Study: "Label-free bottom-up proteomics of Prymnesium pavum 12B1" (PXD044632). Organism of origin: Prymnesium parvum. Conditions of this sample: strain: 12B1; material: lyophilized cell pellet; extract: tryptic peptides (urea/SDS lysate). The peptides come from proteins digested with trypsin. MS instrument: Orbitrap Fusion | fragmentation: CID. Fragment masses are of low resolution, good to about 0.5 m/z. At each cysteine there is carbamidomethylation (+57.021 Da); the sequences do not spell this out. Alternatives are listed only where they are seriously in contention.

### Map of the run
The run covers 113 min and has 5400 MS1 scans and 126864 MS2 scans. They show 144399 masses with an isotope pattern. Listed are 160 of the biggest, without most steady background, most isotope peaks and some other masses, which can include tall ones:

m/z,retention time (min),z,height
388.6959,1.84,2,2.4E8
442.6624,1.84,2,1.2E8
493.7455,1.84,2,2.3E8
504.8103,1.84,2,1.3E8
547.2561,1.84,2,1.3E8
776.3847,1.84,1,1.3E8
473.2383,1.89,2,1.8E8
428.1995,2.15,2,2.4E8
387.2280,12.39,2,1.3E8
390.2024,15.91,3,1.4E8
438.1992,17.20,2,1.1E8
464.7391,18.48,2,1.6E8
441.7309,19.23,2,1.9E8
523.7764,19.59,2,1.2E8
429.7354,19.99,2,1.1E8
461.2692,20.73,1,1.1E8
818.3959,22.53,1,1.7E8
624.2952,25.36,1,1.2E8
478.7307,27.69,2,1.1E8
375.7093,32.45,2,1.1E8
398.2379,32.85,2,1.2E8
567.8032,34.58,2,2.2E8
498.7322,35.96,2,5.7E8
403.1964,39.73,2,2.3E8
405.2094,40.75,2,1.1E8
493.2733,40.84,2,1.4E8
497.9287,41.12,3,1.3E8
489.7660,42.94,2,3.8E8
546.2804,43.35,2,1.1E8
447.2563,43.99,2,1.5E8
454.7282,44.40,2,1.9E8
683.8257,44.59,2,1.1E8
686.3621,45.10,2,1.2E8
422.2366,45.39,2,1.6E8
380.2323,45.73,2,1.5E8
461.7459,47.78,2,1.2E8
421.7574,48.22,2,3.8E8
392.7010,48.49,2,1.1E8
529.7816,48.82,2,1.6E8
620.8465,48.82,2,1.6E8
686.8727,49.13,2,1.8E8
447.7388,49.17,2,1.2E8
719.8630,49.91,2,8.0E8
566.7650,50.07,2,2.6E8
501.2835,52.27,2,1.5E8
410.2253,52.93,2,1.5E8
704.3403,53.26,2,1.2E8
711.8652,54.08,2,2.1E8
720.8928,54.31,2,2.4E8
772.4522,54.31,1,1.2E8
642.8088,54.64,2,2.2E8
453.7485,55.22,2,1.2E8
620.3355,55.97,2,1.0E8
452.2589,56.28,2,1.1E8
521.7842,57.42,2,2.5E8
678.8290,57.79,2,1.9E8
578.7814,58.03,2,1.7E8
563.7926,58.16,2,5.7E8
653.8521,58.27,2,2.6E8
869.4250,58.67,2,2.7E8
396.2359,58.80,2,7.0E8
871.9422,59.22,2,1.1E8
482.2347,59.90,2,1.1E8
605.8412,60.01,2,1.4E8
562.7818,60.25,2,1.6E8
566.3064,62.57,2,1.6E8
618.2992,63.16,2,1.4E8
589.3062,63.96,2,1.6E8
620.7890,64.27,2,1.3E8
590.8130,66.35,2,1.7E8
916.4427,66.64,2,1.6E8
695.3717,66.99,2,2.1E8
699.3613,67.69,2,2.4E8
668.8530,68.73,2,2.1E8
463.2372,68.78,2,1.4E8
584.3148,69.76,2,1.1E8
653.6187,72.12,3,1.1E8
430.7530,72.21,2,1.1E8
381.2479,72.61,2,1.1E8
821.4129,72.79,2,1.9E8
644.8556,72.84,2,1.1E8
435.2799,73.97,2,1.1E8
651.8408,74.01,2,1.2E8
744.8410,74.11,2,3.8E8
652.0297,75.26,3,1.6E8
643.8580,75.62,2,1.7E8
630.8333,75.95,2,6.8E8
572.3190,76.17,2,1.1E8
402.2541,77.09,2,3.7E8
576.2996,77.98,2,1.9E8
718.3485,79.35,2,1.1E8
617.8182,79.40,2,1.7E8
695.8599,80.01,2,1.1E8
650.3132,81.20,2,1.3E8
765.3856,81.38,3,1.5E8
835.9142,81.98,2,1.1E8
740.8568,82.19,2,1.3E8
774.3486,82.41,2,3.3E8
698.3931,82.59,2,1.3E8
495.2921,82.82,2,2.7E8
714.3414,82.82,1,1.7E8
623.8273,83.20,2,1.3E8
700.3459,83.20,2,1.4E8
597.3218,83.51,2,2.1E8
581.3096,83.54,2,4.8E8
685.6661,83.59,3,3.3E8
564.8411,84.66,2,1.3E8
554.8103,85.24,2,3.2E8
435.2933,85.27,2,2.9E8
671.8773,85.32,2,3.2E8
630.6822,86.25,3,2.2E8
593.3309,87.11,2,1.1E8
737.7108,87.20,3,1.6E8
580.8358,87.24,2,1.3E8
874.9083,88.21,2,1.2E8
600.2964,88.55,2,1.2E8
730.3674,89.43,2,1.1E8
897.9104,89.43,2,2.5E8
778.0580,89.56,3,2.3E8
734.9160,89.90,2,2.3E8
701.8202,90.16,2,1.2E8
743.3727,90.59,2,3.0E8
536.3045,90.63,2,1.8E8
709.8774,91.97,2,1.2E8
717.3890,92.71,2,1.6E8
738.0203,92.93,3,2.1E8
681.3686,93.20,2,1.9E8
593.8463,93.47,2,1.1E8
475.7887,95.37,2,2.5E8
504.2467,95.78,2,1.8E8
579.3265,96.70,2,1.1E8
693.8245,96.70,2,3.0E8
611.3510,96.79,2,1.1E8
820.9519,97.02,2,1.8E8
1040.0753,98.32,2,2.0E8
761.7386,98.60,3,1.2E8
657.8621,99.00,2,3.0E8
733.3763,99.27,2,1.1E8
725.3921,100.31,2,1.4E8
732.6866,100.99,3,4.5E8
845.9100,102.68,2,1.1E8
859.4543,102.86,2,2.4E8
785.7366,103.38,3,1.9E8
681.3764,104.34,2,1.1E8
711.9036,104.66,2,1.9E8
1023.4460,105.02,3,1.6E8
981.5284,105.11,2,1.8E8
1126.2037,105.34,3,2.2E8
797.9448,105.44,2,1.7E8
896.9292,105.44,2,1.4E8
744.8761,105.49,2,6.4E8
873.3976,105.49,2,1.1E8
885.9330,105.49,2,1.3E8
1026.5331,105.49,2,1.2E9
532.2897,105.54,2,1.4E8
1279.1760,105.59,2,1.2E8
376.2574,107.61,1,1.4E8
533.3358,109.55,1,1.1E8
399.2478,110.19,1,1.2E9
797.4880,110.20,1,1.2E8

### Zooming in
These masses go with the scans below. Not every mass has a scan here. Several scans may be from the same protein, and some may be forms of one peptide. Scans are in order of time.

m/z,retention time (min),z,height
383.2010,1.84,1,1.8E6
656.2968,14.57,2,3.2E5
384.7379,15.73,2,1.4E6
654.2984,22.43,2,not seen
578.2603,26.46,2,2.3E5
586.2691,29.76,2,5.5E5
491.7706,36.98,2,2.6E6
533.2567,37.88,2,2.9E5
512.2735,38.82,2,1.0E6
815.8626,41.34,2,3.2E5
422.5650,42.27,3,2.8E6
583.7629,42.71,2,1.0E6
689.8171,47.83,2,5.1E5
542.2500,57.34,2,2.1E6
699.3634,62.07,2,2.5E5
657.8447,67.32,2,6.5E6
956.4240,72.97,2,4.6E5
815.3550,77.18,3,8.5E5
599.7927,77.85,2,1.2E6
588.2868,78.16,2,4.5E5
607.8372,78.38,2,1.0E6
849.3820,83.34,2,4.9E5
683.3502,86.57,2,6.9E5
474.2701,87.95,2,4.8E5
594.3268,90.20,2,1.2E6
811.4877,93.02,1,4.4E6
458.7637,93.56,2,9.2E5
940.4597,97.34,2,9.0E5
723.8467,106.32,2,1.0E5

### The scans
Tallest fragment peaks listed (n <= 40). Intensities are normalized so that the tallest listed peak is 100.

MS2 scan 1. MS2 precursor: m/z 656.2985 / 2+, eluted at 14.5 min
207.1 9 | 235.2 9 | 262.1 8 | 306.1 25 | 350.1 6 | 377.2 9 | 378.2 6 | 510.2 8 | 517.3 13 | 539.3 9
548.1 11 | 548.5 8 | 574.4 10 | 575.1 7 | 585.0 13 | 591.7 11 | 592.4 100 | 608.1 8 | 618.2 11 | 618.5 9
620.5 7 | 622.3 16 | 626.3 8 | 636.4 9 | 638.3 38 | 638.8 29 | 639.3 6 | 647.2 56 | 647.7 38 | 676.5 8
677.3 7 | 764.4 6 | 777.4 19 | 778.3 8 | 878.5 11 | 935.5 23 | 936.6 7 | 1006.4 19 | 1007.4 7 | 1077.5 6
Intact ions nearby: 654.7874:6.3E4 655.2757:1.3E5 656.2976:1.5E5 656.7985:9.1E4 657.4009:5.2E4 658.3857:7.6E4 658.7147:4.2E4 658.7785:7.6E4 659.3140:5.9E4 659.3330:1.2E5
Sequence: AYAAGTTQGNDSR (high, 99%)
Interpreted peaks: a2 (207.1), b2 (235.2), y2 (262.1), b3 (306.1), y3 or b4 (377.2), b6-H2O (517.3), y11 2+ (539.3), y5 (548.1), b7-H2O (618.2), b7 (636.4), precursor-H2O 2+ (647.2), y6 (676.5), b8 (764.4), y7 (777.4), y7 M+1 (778.3), y8 (878.5), y9 or b10 (935.5), y10 (1006.4), y10 M+1 (1007.4), y11 (1077.5)

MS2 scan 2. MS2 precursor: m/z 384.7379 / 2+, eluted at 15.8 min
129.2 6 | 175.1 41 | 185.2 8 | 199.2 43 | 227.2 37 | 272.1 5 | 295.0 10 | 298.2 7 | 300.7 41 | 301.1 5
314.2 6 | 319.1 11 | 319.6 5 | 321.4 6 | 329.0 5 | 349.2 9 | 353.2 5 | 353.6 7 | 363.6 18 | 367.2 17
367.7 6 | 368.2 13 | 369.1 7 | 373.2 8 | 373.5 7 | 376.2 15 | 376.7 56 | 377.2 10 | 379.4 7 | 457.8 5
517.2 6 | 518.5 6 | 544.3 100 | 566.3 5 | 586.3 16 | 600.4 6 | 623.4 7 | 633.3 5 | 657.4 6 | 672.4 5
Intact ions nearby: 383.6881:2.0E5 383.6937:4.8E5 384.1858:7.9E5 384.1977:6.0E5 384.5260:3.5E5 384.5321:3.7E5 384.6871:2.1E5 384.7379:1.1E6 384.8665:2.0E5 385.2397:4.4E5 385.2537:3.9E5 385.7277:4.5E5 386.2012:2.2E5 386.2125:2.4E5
Sequence: no reliable match

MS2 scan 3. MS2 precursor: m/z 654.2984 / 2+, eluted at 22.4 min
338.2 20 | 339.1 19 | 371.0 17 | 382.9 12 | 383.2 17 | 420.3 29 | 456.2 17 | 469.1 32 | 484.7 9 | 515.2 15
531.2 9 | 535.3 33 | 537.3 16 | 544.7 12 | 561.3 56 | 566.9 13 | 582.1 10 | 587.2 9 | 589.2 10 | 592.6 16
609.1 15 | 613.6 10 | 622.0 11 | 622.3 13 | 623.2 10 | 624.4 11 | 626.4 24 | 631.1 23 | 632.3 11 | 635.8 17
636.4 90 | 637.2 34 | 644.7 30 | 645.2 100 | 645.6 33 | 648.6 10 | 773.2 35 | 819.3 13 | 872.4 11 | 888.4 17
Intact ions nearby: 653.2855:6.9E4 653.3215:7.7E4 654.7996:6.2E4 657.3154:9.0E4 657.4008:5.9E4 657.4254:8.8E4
Sequence: FSNSSHIDASSR (high, 99%)
Interpreted peaks: y4 (420.3), y5 (535.3), y10 2+ (537.3), precursor-H2O 2+ (645.2), b7 (773.2), y8 (872.4), b8 (888.4)

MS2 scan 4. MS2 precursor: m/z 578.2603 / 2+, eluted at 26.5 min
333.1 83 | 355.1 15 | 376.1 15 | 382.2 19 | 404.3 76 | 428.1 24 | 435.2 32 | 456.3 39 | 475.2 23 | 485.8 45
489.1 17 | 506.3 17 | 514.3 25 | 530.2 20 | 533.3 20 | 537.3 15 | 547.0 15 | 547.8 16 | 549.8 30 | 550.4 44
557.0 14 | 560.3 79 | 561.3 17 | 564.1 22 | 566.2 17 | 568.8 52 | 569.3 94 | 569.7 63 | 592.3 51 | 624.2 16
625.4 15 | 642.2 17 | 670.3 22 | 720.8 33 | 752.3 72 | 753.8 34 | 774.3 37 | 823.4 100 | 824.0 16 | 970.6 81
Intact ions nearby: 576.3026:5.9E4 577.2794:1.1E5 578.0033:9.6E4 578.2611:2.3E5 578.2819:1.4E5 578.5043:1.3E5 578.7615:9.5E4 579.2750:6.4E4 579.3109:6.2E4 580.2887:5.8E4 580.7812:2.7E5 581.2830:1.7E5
Sequence: NAFACSTTQR (high, 99%)
Interpreted peaks: b3 (333.1), a4 (376.1), y3 (404.3), y8 2+ (485.8), b5 (564.1), precursor-H2O 2+ (569.3), y5 (592.3), y6 or b7 (752.3), y7 (823.4), y8 (970.6)

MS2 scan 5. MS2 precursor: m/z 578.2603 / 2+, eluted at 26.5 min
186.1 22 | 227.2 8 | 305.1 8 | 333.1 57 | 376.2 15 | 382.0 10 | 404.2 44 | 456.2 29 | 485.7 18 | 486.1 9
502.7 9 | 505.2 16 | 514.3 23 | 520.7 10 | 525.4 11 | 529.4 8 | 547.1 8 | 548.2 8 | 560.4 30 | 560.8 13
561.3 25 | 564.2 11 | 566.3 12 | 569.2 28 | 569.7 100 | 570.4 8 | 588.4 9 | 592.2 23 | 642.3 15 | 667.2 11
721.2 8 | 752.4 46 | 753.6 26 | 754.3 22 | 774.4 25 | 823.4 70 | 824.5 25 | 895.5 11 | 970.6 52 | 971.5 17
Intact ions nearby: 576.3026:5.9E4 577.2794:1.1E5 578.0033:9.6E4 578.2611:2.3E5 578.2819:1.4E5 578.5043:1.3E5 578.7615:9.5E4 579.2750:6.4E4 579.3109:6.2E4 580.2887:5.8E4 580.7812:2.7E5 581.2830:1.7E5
The same precursor as scan 4 and at about the same time. The peaks in common include that scan's b3, b5, y5, y7, y8 and y8 2+.
Sequence: NAFACSTTQR (high, 99%)
Interpreted peaks: b2 (186.1), a3 (305.1), b3 (333.1), a4 (376.2), y3 or b4 (404.2), y8 2+ (485.7), y4 (505.2), b5-NH3 (547.1), b5 (564.2), precursor-H2O 2+ (569.7), y5 (592.2), y6 (752.4), y7 (823.4), y7 M+1 (824.5), y8 (970.6), y8 M+1 (971.5)

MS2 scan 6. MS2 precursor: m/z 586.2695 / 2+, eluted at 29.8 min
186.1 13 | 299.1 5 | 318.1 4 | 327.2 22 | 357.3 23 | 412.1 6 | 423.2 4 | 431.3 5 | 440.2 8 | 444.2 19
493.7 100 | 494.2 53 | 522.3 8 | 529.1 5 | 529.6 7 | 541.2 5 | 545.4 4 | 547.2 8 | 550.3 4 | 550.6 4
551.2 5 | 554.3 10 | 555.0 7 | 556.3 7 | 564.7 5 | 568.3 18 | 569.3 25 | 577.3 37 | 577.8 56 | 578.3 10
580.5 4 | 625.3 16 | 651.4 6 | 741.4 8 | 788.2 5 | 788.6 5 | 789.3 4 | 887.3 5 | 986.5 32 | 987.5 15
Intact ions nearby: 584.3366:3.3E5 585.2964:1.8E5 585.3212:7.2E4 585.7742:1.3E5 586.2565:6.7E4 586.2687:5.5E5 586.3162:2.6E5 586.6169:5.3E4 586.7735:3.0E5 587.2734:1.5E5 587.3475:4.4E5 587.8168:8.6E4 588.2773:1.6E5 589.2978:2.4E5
Sequence: ANPTYGNYGSK (fairly high, 85%)
Interpreted peaks: b2 (186.1), y9 2+ (493.7), b5 (547.2), y5-H2O (550.3), y5-NH3 (551.2), y5 (568.3), precursor-H2O 2+ (577.3), y6 (625.3), y9 (986.5), y9 M+1 (987.5)

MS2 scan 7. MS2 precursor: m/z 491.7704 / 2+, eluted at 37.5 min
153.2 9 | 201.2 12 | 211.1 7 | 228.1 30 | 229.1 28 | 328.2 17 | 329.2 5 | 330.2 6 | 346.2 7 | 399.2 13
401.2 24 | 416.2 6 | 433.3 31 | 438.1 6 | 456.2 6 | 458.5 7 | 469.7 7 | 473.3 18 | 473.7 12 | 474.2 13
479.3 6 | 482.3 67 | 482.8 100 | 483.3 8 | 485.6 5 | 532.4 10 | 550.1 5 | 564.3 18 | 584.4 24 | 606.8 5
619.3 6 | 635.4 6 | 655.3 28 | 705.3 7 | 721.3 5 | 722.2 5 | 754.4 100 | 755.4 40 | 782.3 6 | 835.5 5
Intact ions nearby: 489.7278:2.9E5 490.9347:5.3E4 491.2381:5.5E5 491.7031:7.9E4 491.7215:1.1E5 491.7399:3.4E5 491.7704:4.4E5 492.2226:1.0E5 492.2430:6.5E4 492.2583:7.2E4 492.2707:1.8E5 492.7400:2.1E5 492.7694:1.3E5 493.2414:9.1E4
Sequence: none found

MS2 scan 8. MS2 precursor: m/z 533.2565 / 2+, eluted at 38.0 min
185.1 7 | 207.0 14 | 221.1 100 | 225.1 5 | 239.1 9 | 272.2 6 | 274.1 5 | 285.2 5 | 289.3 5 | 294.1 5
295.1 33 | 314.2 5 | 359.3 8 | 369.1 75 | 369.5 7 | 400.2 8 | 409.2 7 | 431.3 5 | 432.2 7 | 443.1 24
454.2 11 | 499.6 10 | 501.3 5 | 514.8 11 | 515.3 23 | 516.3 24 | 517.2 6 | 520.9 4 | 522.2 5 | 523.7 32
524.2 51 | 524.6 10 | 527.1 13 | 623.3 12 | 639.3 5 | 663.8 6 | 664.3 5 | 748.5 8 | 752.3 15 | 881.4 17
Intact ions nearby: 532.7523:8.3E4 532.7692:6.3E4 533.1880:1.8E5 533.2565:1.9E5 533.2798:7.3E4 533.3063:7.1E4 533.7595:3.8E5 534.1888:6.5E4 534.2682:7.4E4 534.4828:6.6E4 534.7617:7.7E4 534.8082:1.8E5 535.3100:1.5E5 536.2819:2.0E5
Sequence: ALEETIDM(+15.99)K (high, 99%)
Interpreted peaks: b2 (185.1), y2 (294.1), b3 (314.2), y3 (409.2), y7-H2O 2+ (432.2), b4 (443.1), a5 (516.3), y4 (522.2), precursor-H2O 2+ (524.2), y5 (623.3), b6-H2O (639.3), y6 (752.3), y7 (881.4)

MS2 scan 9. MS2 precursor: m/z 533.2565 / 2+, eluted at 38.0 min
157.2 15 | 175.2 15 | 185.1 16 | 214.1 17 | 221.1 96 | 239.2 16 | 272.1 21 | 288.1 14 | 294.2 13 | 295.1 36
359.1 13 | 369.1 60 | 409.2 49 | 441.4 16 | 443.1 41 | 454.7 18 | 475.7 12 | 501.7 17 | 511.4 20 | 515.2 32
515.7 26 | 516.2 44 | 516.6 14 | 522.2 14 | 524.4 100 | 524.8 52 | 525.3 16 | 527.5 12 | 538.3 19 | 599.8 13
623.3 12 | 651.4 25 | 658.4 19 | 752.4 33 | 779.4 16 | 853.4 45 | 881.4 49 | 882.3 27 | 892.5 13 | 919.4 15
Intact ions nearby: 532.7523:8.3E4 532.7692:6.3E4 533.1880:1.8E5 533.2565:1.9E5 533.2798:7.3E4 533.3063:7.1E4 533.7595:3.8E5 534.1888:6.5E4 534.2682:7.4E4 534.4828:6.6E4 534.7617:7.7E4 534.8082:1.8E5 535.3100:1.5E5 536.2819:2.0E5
Same precursor as scan 8 and at about the same time. Shared peaks include that scan's b2, y2, y3, y4, y5, y6 and y7.
Sequence: ALEETIDM(+15.99)K (high, 99%)
Interpreted peaks: a2 (157.2), b2 (185.1), y2 (294.2), y3 (409.2), y7 2+ (441.4), y4 (522.2), precursor-H2O 2+ (524.4), y5 (623.3), y6 (752.4), y7 (881.4), y7 M+1 (882.3), b8 (919.4)

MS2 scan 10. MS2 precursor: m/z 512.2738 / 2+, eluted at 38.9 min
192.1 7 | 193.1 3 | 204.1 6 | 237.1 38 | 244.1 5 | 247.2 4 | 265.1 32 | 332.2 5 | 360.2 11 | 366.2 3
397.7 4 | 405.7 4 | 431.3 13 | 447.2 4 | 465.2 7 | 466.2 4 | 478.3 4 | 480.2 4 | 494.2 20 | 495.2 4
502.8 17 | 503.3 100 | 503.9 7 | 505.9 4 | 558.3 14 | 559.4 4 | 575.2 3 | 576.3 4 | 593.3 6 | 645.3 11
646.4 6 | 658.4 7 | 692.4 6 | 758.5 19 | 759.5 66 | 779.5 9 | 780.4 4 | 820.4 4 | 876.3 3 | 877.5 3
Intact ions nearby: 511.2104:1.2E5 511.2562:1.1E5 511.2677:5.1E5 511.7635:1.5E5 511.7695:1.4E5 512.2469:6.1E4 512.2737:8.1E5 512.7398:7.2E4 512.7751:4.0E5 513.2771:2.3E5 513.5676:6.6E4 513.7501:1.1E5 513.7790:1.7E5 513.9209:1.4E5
Sequence: TYTNIVQGK (high, 99%)
Interpreted peaks: y2 (204.1), a2 (237.1), b2-H2O (247.2), b2 (265.1), y3 (332.2), b3 (366.2), y4 (431.3), b4 (480.2), precursor-H2O 2+ (503.3), b5-H2O (575.2), b5-NH3 (576.3), b5 (593.3), y6 (658.4), b6 (692.4), y7 (759.5), b7 (820.4)

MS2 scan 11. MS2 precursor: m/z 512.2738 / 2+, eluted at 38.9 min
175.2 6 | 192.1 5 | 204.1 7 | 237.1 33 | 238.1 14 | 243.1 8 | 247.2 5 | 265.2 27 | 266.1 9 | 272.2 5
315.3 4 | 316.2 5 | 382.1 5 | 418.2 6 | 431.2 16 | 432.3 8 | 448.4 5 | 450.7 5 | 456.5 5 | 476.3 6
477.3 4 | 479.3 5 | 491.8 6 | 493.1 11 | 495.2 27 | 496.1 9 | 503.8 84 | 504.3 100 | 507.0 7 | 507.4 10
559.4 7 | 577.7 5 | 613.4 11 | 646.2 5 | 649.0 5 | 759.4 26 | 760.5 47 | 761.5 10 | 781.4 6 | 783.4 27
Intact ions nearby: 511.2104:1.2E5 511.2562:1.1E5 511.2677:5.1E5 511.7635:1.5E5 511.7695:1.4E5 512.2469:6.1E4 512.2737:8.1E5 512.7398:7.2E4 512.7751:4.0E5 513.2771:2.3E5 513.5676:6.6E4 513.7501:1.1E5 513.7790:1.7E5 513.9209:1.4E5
The same precursor as scan 10 and at about the same time. Shared peaks include scan 10's b2, y2, y4 and y7.
Sequence: TYTNIVQGK (fairly high, 90%)
Interpreted peaks: y2 (204.1), a2 (237.1), b2-H2O (247.2), b2 (265.2), y3-NH3 (315.3), y4 (431.2), y7 (759.4)

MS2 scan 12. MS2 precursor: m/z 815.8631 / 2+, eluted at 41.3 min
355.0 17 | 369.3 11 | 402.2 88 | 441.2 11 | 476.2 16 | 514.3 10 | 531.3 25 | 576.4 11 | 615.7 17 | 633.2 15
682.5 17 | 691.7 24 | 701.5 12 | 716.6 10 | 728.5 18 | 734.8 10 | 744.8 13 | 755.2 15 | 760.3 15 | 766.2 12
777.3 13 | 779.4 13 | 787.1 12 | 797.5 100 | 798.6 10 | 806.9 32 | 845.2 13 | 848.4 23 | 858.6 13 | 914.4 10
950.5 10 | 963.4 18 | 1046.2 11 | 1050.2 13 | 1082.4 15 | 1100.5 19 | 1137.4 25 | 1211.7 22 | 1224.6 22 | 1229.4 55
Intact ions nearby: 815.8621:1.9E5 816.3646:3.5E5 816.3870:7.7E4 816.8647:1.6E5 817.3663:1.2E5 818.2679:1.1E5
Sequence: FTGTSSSDM(+15.99)GIEPSAK (high, 99%)
Interpreted peaks: y4 (402.2), b5-H2O (476.2), y5 (531.3), y14 2+ (691.7), y7 (701.5), precursor-H2O 2+ (806.9), y8 (848.4), y9 (963.4), y10 (1050.2), b11-H2O (1082.4), b11 (1100.5), y11 (1137.4), y12 (1224.6), b12 (1229.4)

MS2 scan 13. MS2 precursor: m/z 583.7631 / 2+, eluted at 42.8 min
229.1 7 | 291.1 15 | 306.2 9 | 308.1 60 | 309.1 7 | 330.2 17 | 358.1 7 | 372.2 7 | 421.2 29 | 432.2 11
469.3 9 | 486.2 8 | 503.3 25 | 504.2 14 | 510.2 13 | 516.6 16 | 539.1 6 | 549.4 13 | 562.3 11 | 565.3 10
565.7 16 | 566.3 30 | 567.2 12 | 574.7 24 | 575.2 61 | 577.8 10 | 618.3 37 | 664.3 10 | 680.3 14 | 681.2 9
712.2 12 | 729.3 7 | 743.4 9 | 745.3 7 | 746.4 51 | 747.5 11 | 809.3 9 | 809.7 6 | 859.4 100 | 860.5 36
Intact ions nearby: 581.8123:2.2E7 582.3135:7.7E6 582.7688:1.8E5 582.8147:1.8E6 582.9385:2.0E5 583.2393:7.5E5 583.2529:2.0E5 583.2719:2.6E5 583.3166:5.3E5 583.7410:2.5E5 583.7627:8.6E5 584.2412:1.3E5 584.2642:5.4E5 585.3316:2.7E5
Sequence: FCLQDANNGK (high, 99%)
Interpreted peaks: b2 (308.1), b3 (421.2), y4 (432.2), y5 (503.3), y9 2+ (510.2), b4 (549.4), precursor-H2O 2+ (575.2), y6 (618.3), b5 (664.3), y7-NH3 (729.3), y7 (746.4), y7 M+1 (747.5), y8 (859.4), y8 M+1 (860.5)

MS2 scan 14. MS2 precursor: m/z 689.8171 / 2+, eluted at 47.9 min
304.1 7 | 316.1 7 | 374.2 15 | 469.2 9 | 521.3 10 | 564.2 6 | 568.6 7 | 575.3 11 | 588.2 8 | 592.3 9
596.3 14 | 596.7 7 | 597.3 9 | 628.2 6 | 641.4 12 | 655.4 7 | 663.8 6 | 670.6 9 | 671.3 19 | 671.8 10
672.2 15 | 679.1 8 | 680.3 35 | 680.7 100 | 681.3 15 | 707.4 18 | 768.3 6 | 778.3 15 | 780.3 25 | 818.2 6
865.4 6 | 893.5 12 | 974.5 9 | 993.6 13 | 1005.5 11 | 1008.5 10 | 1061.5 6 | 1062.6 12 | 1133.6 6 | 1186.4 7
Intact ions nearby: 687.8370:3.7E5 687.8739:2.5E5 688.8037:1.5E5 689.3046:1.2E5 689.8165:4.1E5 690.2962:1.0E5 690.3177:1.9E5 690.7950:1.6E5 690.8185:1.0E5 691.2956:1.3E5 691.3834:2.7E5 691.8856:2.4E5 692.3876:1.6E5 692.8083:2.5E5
Sequence: ANAENTADAFAQR (high, 99%)
Interpreted peaks: y3 (374.2), y4 (521.3), y5-NH3 (575.3), y5 (592.3), b7-NH3 (655.4), precursor-H2O 2+ (680.7), y6 (707.4), y7 (778.3), y9 (993.6), b10 (1005.5), b12-H2O (1186.4)

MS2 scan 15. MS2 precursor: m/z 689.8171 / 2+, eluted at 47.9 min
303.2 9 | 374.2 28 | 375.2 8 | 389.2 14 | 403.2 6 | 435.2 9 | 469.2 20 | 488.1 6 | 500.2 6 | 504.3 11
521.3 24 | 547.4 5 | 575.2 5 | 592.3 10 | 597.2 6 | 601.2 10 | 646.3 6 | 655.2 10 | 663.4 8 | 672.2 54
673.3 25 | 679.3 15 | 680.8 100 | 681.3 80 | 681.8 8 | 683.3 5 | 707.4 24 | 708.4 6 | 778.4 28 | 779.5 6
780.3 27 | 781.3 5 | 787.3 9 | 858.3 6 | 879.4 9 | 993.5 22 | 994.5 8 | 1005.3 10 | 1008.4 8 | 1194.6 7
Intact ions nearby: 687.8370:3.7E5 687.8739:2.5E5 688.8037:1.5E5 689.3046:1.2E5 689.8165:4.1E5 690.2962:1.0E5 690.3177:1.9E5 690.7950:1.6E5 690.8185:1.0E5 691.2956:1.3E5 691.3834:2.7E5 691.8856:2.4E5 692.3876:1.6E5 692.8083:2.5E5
Same precursor as scan 14 and at about the same time. Recurring here: that scan's b10, y3, y4, y5, y6, y7 and y9.
Sequence: ANAENTADAFAQR (high, 99%)
Interpreted peaks: y2 (303.2), y3 (374.2), y3 M+1 (375.2), b5 (500.2), y4-NH3 (504.3), y4 (521.3), y5-NH3 (575.2), y5 (592.3), y11 2+ (597.2), b6 (601.2), b7-NH3 (655.2), b7 (672.2), b7 M+1 (673.3), precursor-H2O 2+ (680.8), y6 (707.4), y6 M+1 (708.4), y7 (778.4), y7 M+1 (779.5), b8 (787.3), b9 (858.3), y8 (879.4), y9 (993.5), y9 M+1 (994.5), b10 (1005.3)

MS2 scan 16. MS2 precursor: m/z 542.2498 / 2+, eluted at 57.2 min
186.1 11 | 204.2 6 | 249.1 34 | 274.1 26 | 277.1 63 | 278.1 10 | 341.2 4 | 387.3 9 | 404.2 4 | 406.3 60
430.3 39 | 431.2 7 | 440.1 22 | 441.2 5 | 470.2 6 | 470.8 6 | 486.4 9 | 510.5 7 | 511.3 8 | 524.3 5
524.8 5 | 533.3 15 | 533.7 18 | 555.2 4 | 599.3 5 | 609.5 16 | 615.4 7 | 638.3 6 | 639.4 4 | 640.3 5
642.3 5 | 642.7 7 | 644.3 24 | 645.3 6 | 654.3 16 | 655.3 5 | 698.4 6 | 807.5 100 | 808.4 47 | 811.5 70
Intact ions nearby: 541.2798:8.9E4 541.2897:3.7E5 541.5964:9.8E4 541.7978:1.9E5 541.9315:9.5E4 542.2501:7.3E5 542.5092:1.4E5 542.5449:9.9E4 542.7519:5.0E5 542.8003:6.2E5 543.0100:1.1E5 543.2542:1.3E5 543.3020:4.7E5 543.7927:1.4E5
Sequence: FEYVDPEGK (high, 98%)
Interpreted peaks: y2-H2O (186.1), y2 (204.2), a2 (249.1), b2 (277.1), y7 2+ (404.2), y4 (430.3), y4 M+1 (431.2), b3 (440.1), b3 M+1 (441.2), a4 (511.3), precursor-H2O 2+ (533.3), y6 (644.3), y6 M+1 (645.3), b5 (654.3), b5 M+1 (655.3), y7 (807.5), y7 M+1 (808.4)

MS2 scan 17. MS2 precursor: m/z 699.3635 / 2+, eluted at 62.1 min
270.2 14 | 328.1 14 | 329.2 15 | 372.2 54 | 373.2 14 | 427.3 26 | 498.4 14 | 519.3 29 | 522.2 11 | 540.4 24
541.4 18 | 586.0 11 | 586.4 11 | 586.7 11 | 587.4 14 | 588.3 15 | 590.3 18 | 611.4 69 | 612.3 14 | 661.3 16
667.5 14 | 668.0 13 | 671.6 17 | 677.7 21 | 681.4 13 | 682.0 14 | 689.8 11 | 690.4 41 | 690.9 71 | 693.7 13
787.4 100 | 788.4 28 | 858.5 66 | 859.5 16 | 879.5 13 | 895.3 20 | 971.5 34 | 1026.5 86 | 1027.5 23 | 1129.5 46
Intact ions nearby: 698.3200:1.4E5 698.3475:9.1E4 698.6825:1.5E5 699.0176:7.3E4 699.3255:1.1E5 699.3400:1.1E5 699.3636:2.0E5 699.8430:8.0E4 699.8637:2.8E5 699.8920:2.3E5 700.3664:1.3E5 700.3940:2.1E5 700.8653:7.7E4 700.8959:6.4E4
Sequence: LDVVIAPGNEDQK (high, 99%)
Interpreted peaks: b3 (328.1), y3-H2O (372.2), b4 (427.3), y4 (519.3), b5 (540.4), b6 (611.4), b6 M+1 (612.3), y7 (787.4), y7 M+1 (788.4), y8 (858.5), y8 M+1 (859.5), b9 (879.5), y9 (971.5)

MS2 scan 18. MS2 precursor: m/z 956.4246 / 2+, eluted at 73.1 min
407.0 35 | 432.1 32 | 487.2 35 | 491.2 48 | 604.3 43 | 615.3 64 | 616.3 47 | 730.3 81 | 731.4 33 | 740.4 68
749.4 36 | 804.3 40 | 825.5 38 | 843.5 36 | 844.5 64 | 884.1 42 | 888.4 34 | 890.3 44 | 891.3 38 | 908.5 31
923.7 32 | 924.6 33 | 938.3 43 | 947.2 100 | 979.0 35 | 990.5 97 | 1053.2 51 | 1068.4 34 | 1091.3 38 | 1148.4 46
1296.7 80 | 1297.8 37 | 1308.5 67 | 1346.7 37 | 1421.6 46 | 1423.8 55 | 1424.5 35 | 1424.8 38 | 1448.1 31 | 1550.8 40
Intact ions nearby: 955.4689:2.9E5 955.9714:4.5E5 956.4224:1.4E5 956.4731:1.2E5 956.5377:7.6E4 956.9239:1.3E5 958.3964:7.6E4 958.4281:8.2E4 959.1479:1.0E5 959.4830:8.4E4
Sequence: (-17.03)-QLHELCSSDEQLNAER (high, 99%)
Interpreted peaks: b4 (491.2), b5 (604.3), y6 (730.3), y6 M+1 (731.4), y14 2+ (844.5), b8 (938.3), precursor-H2O 2+ (947.2), b9 (1053.2), y10 (1148.4), y11 (1308.5), y12 (1421.6), y13 (1550.8)

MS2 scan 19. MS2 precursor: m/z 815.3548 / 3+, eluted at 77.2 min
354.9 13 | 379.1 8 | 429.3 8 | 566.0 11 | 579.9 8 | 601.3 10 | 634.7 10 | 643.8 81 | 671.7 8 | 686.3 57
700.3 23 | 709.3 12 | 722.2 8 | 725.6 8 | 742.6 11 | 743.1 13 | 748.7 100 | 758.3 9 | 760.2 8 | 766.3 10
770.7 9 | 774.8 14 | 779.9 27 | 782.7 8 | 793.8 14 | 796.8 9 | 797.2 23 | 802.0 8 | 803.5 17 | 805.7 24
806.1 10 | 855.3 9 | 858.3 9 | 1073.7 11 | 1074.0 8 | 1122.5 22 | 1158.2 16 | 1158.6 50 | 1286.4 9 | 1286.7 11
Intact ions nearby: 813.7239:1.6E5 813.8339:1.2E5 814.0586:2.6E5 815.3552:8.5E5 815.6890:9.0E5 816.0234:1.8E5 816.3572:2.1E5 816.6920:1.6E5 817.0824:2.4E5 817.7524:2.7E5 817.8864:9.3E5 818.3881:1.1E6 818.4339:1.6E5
Sequence: AEPPWDHDPLPSDEGDPENQAK (fairly high, 90%)
Interpreted peaks: b10 2+ (579.9), y12-H2O 2+ (634.7), y12 2+ (643.8), b12 2+ (671.7), y6 (686.3), y13 2+ (700.3), y14 2+ or y20 3+ (748.7), b14 2+ (793.8), y15 2+ (806.1), y8 (858.3), y19 2+ (1073.7), y20 2+ (1122.5), b10 (1158.6), y12 (1286.4)

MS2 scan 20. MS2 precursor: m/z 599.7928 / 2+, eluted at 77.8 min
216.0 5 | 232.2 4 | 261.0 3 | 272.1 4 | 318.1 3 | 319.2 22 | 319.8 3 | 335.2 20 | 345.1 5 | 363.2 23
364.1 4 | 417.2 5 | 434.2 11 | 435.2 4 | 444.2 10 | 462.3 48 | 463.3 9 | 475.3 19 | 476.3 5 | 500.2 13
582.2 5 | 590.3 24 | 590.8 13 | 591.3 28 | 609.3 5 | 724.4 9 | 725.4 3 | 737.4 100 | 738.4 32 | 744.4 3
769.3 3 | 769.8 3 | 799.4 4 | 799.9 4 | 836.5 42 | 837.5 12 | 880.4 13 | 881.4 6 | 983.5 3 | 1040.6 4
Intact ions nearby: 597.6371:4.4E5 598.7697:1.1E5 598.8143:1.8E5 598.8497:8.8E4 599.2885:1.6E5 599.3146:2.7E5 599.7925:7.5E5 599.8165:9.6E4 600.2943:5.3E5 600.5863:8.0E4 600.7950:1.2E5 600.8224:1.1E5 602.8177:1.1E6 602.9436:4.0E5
Sequence: TGGFVFDGVSGR (high, 99%)
Interpreted peaks: b3 (216.0), y2 (232.2), y3 (319.2), a4 (335.2), b4-H2O (345.1), b4 (363.2), b4 M+1 (364.1), a5 (434.2), b5-H2O (444.2), b5 (462.3), b5 M+1 (463.3), y5 (475.3), y5 M+1 (476.3), y6 (590.3), precursor-H2O 2+ (590.8), b6 (609.3), b7 (724.4), b7 M+1 (725.4), y7 (737.4), y7 M+1 (738.4), y8 (836.5), y8 M+1 (837.5), b9 (880.4), b9 M+1 (881.4), y9 (983.5), y10 (1040.6)

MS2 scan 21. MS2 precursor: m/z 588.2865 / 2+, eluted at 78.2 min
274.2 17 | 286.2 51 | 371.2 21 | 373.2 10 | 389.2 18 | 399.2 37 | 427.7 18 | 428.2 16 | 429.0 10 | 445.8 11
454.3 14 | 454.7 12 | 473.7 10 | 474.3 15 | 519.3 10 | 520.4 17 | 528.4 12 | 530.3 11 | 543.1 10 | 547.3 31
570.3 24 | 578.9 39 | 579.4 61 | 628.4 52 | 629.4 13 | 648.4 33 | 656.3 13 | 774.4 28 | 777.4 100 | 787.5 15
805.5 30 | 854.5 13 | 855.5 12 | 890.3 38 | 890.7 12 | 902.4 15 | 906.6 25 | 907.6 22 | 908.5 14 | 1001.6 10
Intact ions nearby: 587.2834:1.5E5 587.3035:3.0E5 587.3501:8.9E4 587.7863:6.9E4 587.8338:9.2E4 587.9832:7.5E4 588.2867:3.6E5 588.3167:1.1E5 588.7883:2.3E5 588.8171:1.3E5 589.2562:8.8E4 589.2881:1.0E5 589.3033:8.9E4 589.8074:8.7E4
Sequence: DGLIEQMDVR (high, 99%)
Interpreted peaks: y2 (274.2), b3 (286.2), y3-H2O or a4 (371.2), y3 (389.2), b4 (399.2), y7 2+ (445.8), y4 (520.4), b5 (528.4), precursor-H2O 2+ (579.4), y5 (648.4), b6 (656.3), y6 (777.4), b7 (787.5), y7 (890.3), b8 (902.4), b9 (1001.6)

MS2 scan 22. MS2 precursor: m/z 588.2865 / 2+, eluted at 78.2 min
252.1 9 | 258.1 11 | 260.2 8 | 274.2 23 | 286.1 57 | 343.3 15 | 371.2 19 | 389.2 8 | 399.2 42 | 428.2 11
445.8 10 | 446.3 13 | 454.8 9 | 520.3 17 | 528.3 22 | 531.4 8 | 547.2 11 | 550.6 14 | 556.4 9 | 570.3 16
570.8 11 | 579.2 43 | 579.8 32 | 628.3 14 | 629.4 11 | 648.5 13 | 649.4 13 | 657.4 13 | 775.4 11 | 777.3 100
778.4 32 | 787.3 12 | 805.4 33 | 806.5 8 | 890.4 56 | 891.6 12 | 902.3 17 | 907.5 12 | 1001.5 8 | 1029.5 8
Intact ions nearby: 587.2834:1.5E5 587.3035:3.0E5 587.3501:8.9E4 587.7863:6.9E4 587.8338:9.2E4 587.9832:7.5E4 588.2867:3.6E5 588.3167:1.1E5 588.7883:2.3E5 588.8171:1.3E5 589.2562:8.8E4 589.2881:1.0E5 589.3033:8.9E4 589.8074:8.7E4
The same precursor as scan 21 and at about the same time. Shared peaks include scan 21's b8, b9, y2, y3, y4, y6, y7 and y7 2+.
Sequence: DGLIEQMDVR (high, 99%)
Interpreted peaks: a3 (258.1), y2 (274.2), b3 (286.1), a4 or y3-H2O (371.2), y3 (389.2), b4 (399.2), y7 2+ (445.8), y4 (520.3), b5 (528.3), precursor-H2O 2+ (579.2), a6 (628.3), y6 (777.3), y6 M+1 (778.4), b7 (787.3), y7 (890.4), b8 (902.3), b9 (1001.5)

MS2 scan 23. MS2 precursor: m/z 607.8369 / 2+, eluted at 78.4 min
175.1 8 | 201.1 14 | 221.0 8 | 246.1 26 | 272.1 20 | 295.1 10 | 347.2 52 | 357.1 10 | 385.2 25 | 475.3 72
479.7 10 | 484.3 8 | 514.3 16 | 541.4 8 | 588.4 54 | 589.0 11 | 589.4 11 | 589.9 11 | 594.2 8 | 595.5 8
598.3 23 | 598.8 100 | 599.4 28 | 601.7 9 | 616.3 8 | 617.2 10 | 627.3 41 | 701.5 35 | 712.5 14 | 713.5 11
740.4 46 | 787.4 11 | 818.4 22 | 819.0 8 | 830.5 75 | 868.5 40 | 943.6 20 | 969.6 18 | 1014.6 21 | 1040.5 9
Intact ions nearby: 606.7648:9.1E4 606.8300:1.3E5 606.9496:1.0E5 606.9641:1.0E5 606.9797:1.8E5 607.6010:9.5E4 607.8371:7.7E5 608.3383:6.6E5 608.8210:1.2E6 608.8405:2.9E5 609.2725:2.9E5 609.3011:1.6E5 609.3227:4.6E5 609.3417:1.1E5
Sequence: AEAIELLQTAR (high, 99%)
Interpreted peaks: y1 (175.1), b2 (201.1), y2 (246.1), b3 (272.1), y3 (347.2), b4 (385.2), y4 (475.3), b5 (514.3), y5 (588.4), precursor-H2O 2+ (598.8), b6 (627.3), y6 (701.5), b7 (740.4), y7 (830.5), b8 (868.5), y8 (943.6), b9 (969.6), y9 (1014.6), b10 (1040.5)

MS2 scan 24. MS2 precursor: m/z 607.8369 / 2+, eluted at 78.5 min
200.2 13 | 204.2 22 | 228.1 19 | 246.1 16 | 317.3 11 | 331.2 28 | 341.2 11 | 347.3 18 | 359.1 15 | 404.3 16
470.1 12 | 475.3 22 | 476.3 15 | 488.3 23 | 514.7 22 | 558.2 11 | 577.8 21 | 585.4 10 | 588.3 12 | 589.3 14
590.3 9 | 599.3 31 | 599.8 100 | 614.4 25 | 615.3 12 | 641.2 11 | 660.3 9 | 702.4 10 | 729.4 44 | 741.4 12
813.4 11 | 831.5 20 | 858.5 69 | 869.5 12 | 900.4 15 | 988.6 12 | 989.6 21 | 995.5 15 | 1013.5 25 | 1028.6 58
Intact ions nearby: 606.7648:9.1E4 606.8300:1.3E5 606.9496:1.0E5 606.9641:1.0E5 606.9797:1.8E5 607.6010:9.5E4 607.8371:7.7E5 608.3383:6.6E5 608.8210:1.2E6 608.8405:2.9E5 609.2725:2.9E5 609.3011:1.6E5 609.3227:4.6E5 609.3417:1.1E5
Same precursor as scan 23 and at about the same time. Recurring here: that scan's y2, y3, y4 and y5.
Sequence: AEAIELLQTAR (fairly high, 90%)
Interpreted peaks: y2-H2O (228.1), y2 (246.1), y3 (347.3), y4 (475.3), y5 (588.3), precursor-H2O 2+ (599.3), precursor-NH3 2+ (599.8)

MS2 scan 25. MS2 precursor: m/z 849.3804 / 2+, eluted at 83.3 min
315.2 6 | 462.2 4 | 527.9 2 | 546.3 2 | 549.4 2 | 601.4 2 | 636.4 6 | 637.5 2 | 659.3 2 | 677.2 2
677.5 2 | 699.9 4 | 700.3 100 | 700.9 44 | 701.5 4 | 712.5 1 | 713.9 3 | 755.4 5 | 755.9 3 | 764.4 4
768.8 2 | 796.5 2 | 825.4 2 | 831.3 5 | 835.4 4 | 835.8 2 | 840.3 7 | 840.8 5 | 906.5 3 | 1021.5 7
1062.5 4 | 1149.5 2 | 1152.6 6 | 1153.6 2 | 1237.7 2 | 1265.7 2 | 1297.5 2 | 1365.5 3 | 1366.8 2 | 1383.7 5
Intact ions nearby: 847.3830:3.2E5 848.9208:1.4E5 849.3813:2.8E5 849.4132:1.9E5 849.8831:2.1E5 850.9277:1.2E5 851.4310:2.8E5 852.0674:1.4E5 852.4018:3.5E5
Sequence: SESELMDAAQSSFPAK (high, 99%)
Interpreted peaks: y3 (315.2), y4 (462.2), b5 (546.3), y5 (549.4), y6 (636.4), y6 M+1 (637.5), b6-H2O (659.3), b6 (677.2), precursor-H2O 2+ (840.3), y9 (906.5), y10 (1021.5), b10 (1062.5), b11 (1149.5), y11 (1152.6), y11 M+1 (1153.6), b13-H2O (1365.5), b13 (1383.7)

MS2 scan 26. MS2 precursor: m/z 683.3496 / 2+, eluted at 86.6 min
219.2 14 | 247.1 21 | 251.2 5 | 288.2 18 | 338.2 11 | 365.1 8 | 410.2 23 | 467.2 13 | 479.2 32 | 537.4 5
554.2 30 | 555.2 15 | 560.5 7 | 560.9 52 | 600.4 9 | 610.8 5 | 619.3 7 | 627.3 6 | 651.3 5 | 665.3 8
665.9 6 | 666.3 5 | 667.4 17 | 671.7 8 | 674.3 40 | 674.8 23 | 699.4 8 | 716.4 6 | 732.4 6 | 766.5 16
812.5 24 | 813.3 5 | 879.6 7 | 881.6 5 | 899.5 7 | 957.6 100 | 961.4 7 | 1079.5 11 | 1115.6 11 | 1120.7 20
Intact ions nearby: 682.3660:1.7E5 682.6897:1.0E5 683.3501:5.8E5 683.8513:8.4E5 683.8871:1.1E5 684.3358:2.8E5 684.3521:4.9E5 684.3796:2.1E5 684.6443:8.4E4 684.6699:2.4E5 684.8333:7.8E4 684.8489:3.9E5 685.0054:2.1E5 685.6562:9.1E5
Sequence: DAATQLVLSEYR (high, 99%)
Interpreted peaks: y2 (338.2), y3 (467.2), y4 (554.2), b6 (600.4), y5 (667.4), precursor-H2O 2+ (674.3), b7 (699.4), y6 (766.5), b8 (812.5), b8 M+1 (813.3), y7 (879.6), b9-H2O (881.6), b9 (899.5)

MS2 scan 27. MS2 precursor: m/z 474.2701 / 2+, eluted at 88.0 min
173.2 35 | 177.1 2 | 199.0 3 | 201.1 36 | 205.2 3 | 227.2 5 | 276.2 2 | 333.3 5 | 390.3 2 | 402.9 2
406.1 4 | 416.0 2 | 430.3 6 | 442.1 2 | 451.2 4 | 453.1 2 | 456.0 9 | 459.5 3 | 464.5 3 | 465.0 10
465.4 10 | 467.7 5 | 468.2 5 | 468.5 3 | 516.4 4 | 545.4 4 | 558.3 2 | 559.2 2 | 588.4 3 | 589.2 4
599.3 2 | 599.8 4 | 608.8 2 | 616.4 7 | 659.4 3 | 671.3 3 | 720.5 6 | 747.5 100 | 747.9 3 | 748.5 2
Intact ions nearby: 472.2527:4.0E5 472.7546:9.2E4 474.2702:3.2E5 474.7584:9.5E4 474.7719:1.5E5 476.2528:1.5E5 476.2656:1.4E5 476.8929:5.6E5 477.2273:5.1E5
Sequence: TVMALVWK (fairly high, 95%)
Interpreted peaks: a2 (173.2), b2 (201.1), y2 (333.3), precursor-H2O 2+ (465.0), b5 (516.4), y4 (545.4), y5 (616.4), y6 (747.5)

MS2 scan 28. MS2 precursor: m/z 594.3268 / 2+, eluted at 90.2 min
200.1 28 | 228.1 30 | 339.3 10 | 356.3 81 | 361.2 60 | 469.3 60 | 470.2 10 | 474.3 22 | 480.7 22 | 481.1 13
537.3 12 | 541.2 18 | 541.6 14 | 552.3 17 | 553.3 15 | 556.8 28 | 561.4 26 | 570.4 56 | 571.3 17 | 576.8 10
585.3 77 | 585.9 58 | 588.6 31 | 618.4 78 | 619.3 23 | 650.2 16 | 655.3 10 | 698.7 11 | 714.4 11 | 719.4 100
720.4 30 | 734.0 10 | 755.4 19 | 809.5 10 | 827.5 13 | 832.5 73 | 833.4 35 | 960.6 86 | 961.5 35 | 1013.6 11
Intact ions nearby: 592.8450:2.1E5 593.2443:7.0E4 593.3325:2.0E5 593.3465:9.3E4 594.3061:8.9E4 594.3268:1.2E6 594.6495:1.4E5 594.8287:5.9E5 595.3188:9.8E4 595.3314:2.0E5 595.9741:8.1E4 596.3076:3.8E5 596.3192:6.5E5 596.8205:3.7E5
Sequence: NLQLTGSLWR (high, 99%)
Interpreted peaks: a2 (200.1), b2 (228.1), b3-NH3 (339.3), b3 (356.3), y2 (361.2), b4 (469.3), b4 M+1 (470.2), y3 (474.3), y8 2+ (480.7), y9 2+ (537.3), b5-H2O (552.3), y4 (561.4), b5 (570.4), b5 M+1 (571.3), precursor-H2O 2+ (585.3), y5 (618.4), y5 M+1 (619.3), b7 (714.4), y6 (719.4), y6 M+1 (720.4), b8-H2O (809.5), b8 (827.5), y7 (832.5), y7 M+1 (833.4), y8 (960.6), y8 M+1 (961.5), b9 (1013.6)

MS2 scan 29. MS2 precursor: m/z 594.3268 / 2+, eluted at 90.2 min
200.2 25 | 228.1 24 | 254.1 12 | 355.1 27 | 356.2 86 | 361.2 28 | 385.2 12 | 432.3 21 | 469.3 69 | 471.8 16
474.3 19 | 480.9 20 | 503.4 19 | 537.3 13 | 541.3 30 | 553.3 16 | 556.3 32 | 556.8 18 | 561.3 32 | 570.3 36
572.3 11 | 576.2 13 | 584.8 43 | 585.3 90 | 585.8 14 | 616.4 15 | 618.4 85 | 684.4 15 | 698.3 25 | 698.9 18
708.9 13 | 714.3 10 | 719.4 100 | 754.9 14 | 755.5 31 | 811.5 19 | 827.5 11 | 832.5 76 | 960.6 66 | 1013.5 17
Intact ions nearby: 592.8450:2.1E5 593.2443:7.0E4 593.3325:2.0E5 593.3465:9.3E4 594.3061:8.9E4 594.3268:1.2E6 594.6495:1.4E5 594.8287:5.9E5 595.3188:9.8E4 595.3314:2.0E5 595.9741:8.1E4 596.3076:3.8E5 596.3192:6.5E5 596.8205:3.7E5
Same precursor as scan 28 and at about the same time. The peaks in common include that scan's y3, y4, y5, y6, y7, y8, y8 2+ and y9 2+.
Sequence: NLQLTGSLWR (high, 99%)
Interpreted peaks: a2 (200.2), b2 (228.1), b3 (356.2), y2 (361.2), b4 (469.3), y8-H2O 2+ (471.8), y3 (474.3), y8 2+ (480.9), y9 2+ (537.3), b5-NH3 (553.3), y4 (561.3), b5 (570.3), precursor-H2O 2+ (585.3), y5 (618.4), b7 (714.3), y6 (719.4), b8 (827.5), y7 (832.5), y8 (960.6), b9 (1013.5)

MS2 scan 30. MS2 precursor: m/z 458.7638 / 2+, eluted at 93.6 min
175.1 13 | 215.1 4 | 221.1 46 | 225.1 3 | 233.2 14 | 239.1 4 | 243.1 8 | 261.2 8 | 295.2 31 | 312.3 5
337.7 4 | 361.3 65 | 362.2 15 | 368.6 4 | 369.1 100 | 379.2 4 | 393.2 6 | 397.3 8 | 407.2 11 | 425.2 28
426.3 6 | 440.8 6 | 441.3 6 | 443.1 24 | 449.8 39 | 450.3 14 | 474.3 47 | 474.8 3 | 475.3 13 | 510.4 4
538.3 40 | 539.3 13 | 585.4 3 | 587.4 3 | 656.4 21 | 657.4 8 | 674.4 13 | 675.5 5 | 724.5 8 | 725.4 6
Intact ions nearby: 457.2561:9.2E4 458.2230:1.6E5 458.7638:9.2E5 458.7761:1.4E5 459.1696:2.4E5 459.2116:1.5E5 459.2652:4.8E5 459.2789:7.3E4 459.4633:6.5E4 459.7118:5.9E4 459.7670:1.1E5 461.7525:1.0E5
Sequence: ELSLLWR (fairly high, 90%)
Interpreted peaks: y1 (175.1), a2 (215.1), b2-H2O (225.1), b2 (243.1), b3-H2O (312.3), y5 2+ (337.7), y2 (361.3), y2 M+1 (362.2), b4-H2O (425.2), precursor-H2O 2+ (449.8), y3 (474.3), b5-H2O (538.3), b5-H2O M+1 (539.3), y4 (587.4), y5-H2O (656.4), y5 (674.4), y5 M+1 (675.5), b6-H2O (724.5)

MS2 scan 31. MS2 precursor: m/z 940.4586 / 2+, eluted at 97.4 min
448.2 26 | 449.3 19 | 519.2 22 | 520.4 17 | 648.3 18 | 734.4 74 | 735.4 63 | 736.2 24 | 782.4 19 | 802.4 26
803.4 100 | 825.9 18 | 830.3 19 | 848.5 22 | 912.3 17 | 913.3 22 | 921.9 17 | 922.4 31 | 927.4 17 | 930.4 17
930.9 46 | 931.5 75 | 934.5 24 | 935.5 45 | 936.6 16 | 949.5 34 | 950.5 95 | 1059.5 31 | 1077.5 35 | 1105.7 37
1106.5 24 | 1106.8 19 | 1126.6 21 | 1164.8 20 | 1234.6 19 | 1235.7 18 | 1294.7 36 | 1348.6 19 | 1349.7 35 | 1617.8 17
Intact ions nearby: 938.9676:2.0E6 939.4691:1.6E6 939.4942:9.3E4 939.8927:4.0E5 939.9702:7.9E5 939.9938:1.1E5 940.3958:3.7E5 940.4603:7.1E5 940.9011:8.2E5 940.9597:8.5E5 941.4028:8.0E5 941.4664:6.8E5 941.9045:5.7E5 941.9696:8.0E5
Sequence: QLQSMQTLFPSSELDR (fairly high, 90%)
Interpreted peaks: y7 (803.4), b8 (930.4), precursor-H2O 2+ (931.5), y8 (950.5), b9-H2O (1059.5), b9 (1077.5), y10 (1164.8), b12 (1348.6)

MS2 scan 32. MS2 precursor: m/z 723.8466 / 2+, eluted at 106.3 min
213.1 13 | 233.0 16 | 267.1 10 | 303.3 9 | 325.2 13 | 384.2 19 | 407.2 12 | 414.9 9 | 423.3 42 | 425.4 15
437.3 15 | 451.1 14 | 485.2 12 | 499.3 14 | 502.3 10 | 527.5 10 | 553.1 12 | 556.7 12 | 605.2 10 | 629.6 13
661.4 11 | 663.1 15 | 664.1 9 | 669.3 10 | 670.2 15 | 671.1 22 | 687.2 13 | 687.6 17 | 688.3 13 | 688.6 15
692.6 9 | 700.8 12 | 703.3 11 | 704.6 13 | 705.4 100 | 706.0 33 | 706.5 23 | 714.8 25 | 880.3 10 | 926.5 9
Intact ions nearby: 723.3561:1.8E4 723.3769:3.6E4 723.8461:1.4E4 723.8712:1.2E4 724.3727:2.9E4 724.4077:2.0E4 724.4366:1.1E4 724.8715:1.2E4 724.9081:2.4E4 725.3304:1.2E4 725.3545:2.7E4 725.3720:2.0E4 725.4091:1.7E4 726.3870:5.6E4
Sequence: not identified

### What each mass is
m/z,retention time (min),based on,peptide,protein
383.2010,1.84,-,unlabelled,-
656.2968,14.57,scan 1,AYAAGTTQGNDSR,Uncharacterized protein (A0AB34INW5)
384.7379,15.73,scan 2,unlabelled,-
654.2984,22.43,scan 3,FSNSSHIDASSR,cGMP-dependent protein kinase (A0AB34J133)
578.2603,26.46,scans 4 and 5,NAFACSTTQR,Uncharacterized protein (A0AB34INW5)
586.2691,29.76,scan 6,ANPTYGNYGSK,Uncharacterized protein (A0AB34INW5)
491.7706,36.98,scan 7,unlabelled,-
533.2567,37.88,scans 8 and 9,ALEETIDM(+15.99)K,ENTH domain-containing protein (A0AB34ID40)
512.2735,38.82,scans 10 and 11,TYTNIVQGK,cGMP-dependent protein kinase (A0AB34J133)
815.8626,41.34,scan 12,FTGTSSSDM(+15.99)GIEPSAK,ENTH domain-containing protein (A0AB34ID40)
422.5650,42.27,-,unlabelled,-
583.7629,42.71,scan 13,FCLQDANNGK,cGMP-dependent protein kinase (A0AB34J133)
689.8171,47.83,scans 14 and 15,ANAENTADAFAQR,Uncharacterized protein (A0AB34INW5)
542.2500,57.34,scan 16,FEYVDPEGK,ENTH domain-containing protein (A0AB34ID40)
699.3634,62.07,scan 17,LDVVIAPGNEDQK,3-dehydroquinate synthase domain-containing protein (A0AB34IXY0)
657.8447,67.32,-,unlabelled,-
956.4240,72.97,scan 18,(-17.03)-QLHELCSSDEQLNAER,ENTH domain-containing protein (A0AB34ID40)
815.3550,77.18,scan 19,AEPPWDHDPLPSDEGDPENQAK,cGMP-dependent protein kinase (A0AB34J133)
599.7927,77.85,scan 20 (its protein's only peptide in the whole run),TGGFVFDGVSGR,Uncharacterized protein (A0AB34JPX7) (rests on one peptide)
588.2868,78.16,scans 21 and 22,DGLIEQMDVR,3-dehydroquinate synthase domain-containing protein (A0AB34IXY0)
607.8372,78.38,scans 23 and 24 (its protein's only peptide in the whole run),AEAIELLQTAR,Kinesin light chain (A0AB34JMW2) (rests on one peptide)
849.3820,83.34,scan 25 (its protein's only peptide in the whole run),SESELMDAAQSSFPAK,ATP-grasp domain-containing protein (A0AB34IVF5) (rests on one peptide)
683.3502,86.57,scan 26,DAATQLVLSEYR,Uncharacterized protein (A0AB34INW5)
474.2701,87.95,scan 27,TVMALVWK,ENTH domain-containing protein (A0AB34ID40)
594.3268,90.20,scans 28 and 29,NLQLTGSLWR,ENTH domain-containing protein (A0AB34ID40)
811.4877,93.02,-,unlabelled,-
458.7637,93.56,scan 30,ELSLLWR,cGMP-dependent protein kinase (A0AB34J133)
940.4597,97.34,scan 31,QLQSMQTLFPSSELDR,ENTH domain-containing protein (A0AB34ID40)
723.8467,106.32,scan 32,unlabelled,-

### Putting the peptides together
- Scans 1, 4, 5, 6, 14, 15 and 26: 5 peptides of Uncharacterized protein (AB1Y20_011194, A0AB34INW5). These scans cover residues 595-606, 899-911, 1792-1802, 2778-2790 and 2965-2974 of its 3128 residues.
- Scans 3, 10, 11, 13, 19 and 30: 5 peptides of cGMP-dependent protein kinase (AB1Y20_006698, A0AB34J133). These scans cover residues 78-89, 175-184, 223-244, 773-779 and 1080-1088 of its 1218 residues.
- Scans 8, 9, 12, 16, 18, 27, 28, 29 and 31: 7 peptides of ENTH domain-containing protein (AB1Y20_016550, A0AB34ID40). These scans cover residues 66-83, 120-128, 140-155, 165-180, 234-249 and 319-327 of its 798 residues.
- Scans 17, 21 and 22: 2 peptides of 3-dehydroquinate synthase domain-containing protein (AB1Y20_007421, A0AB34IXY0). These scans cover residues 166-175 and 265-277 of its 584 residues.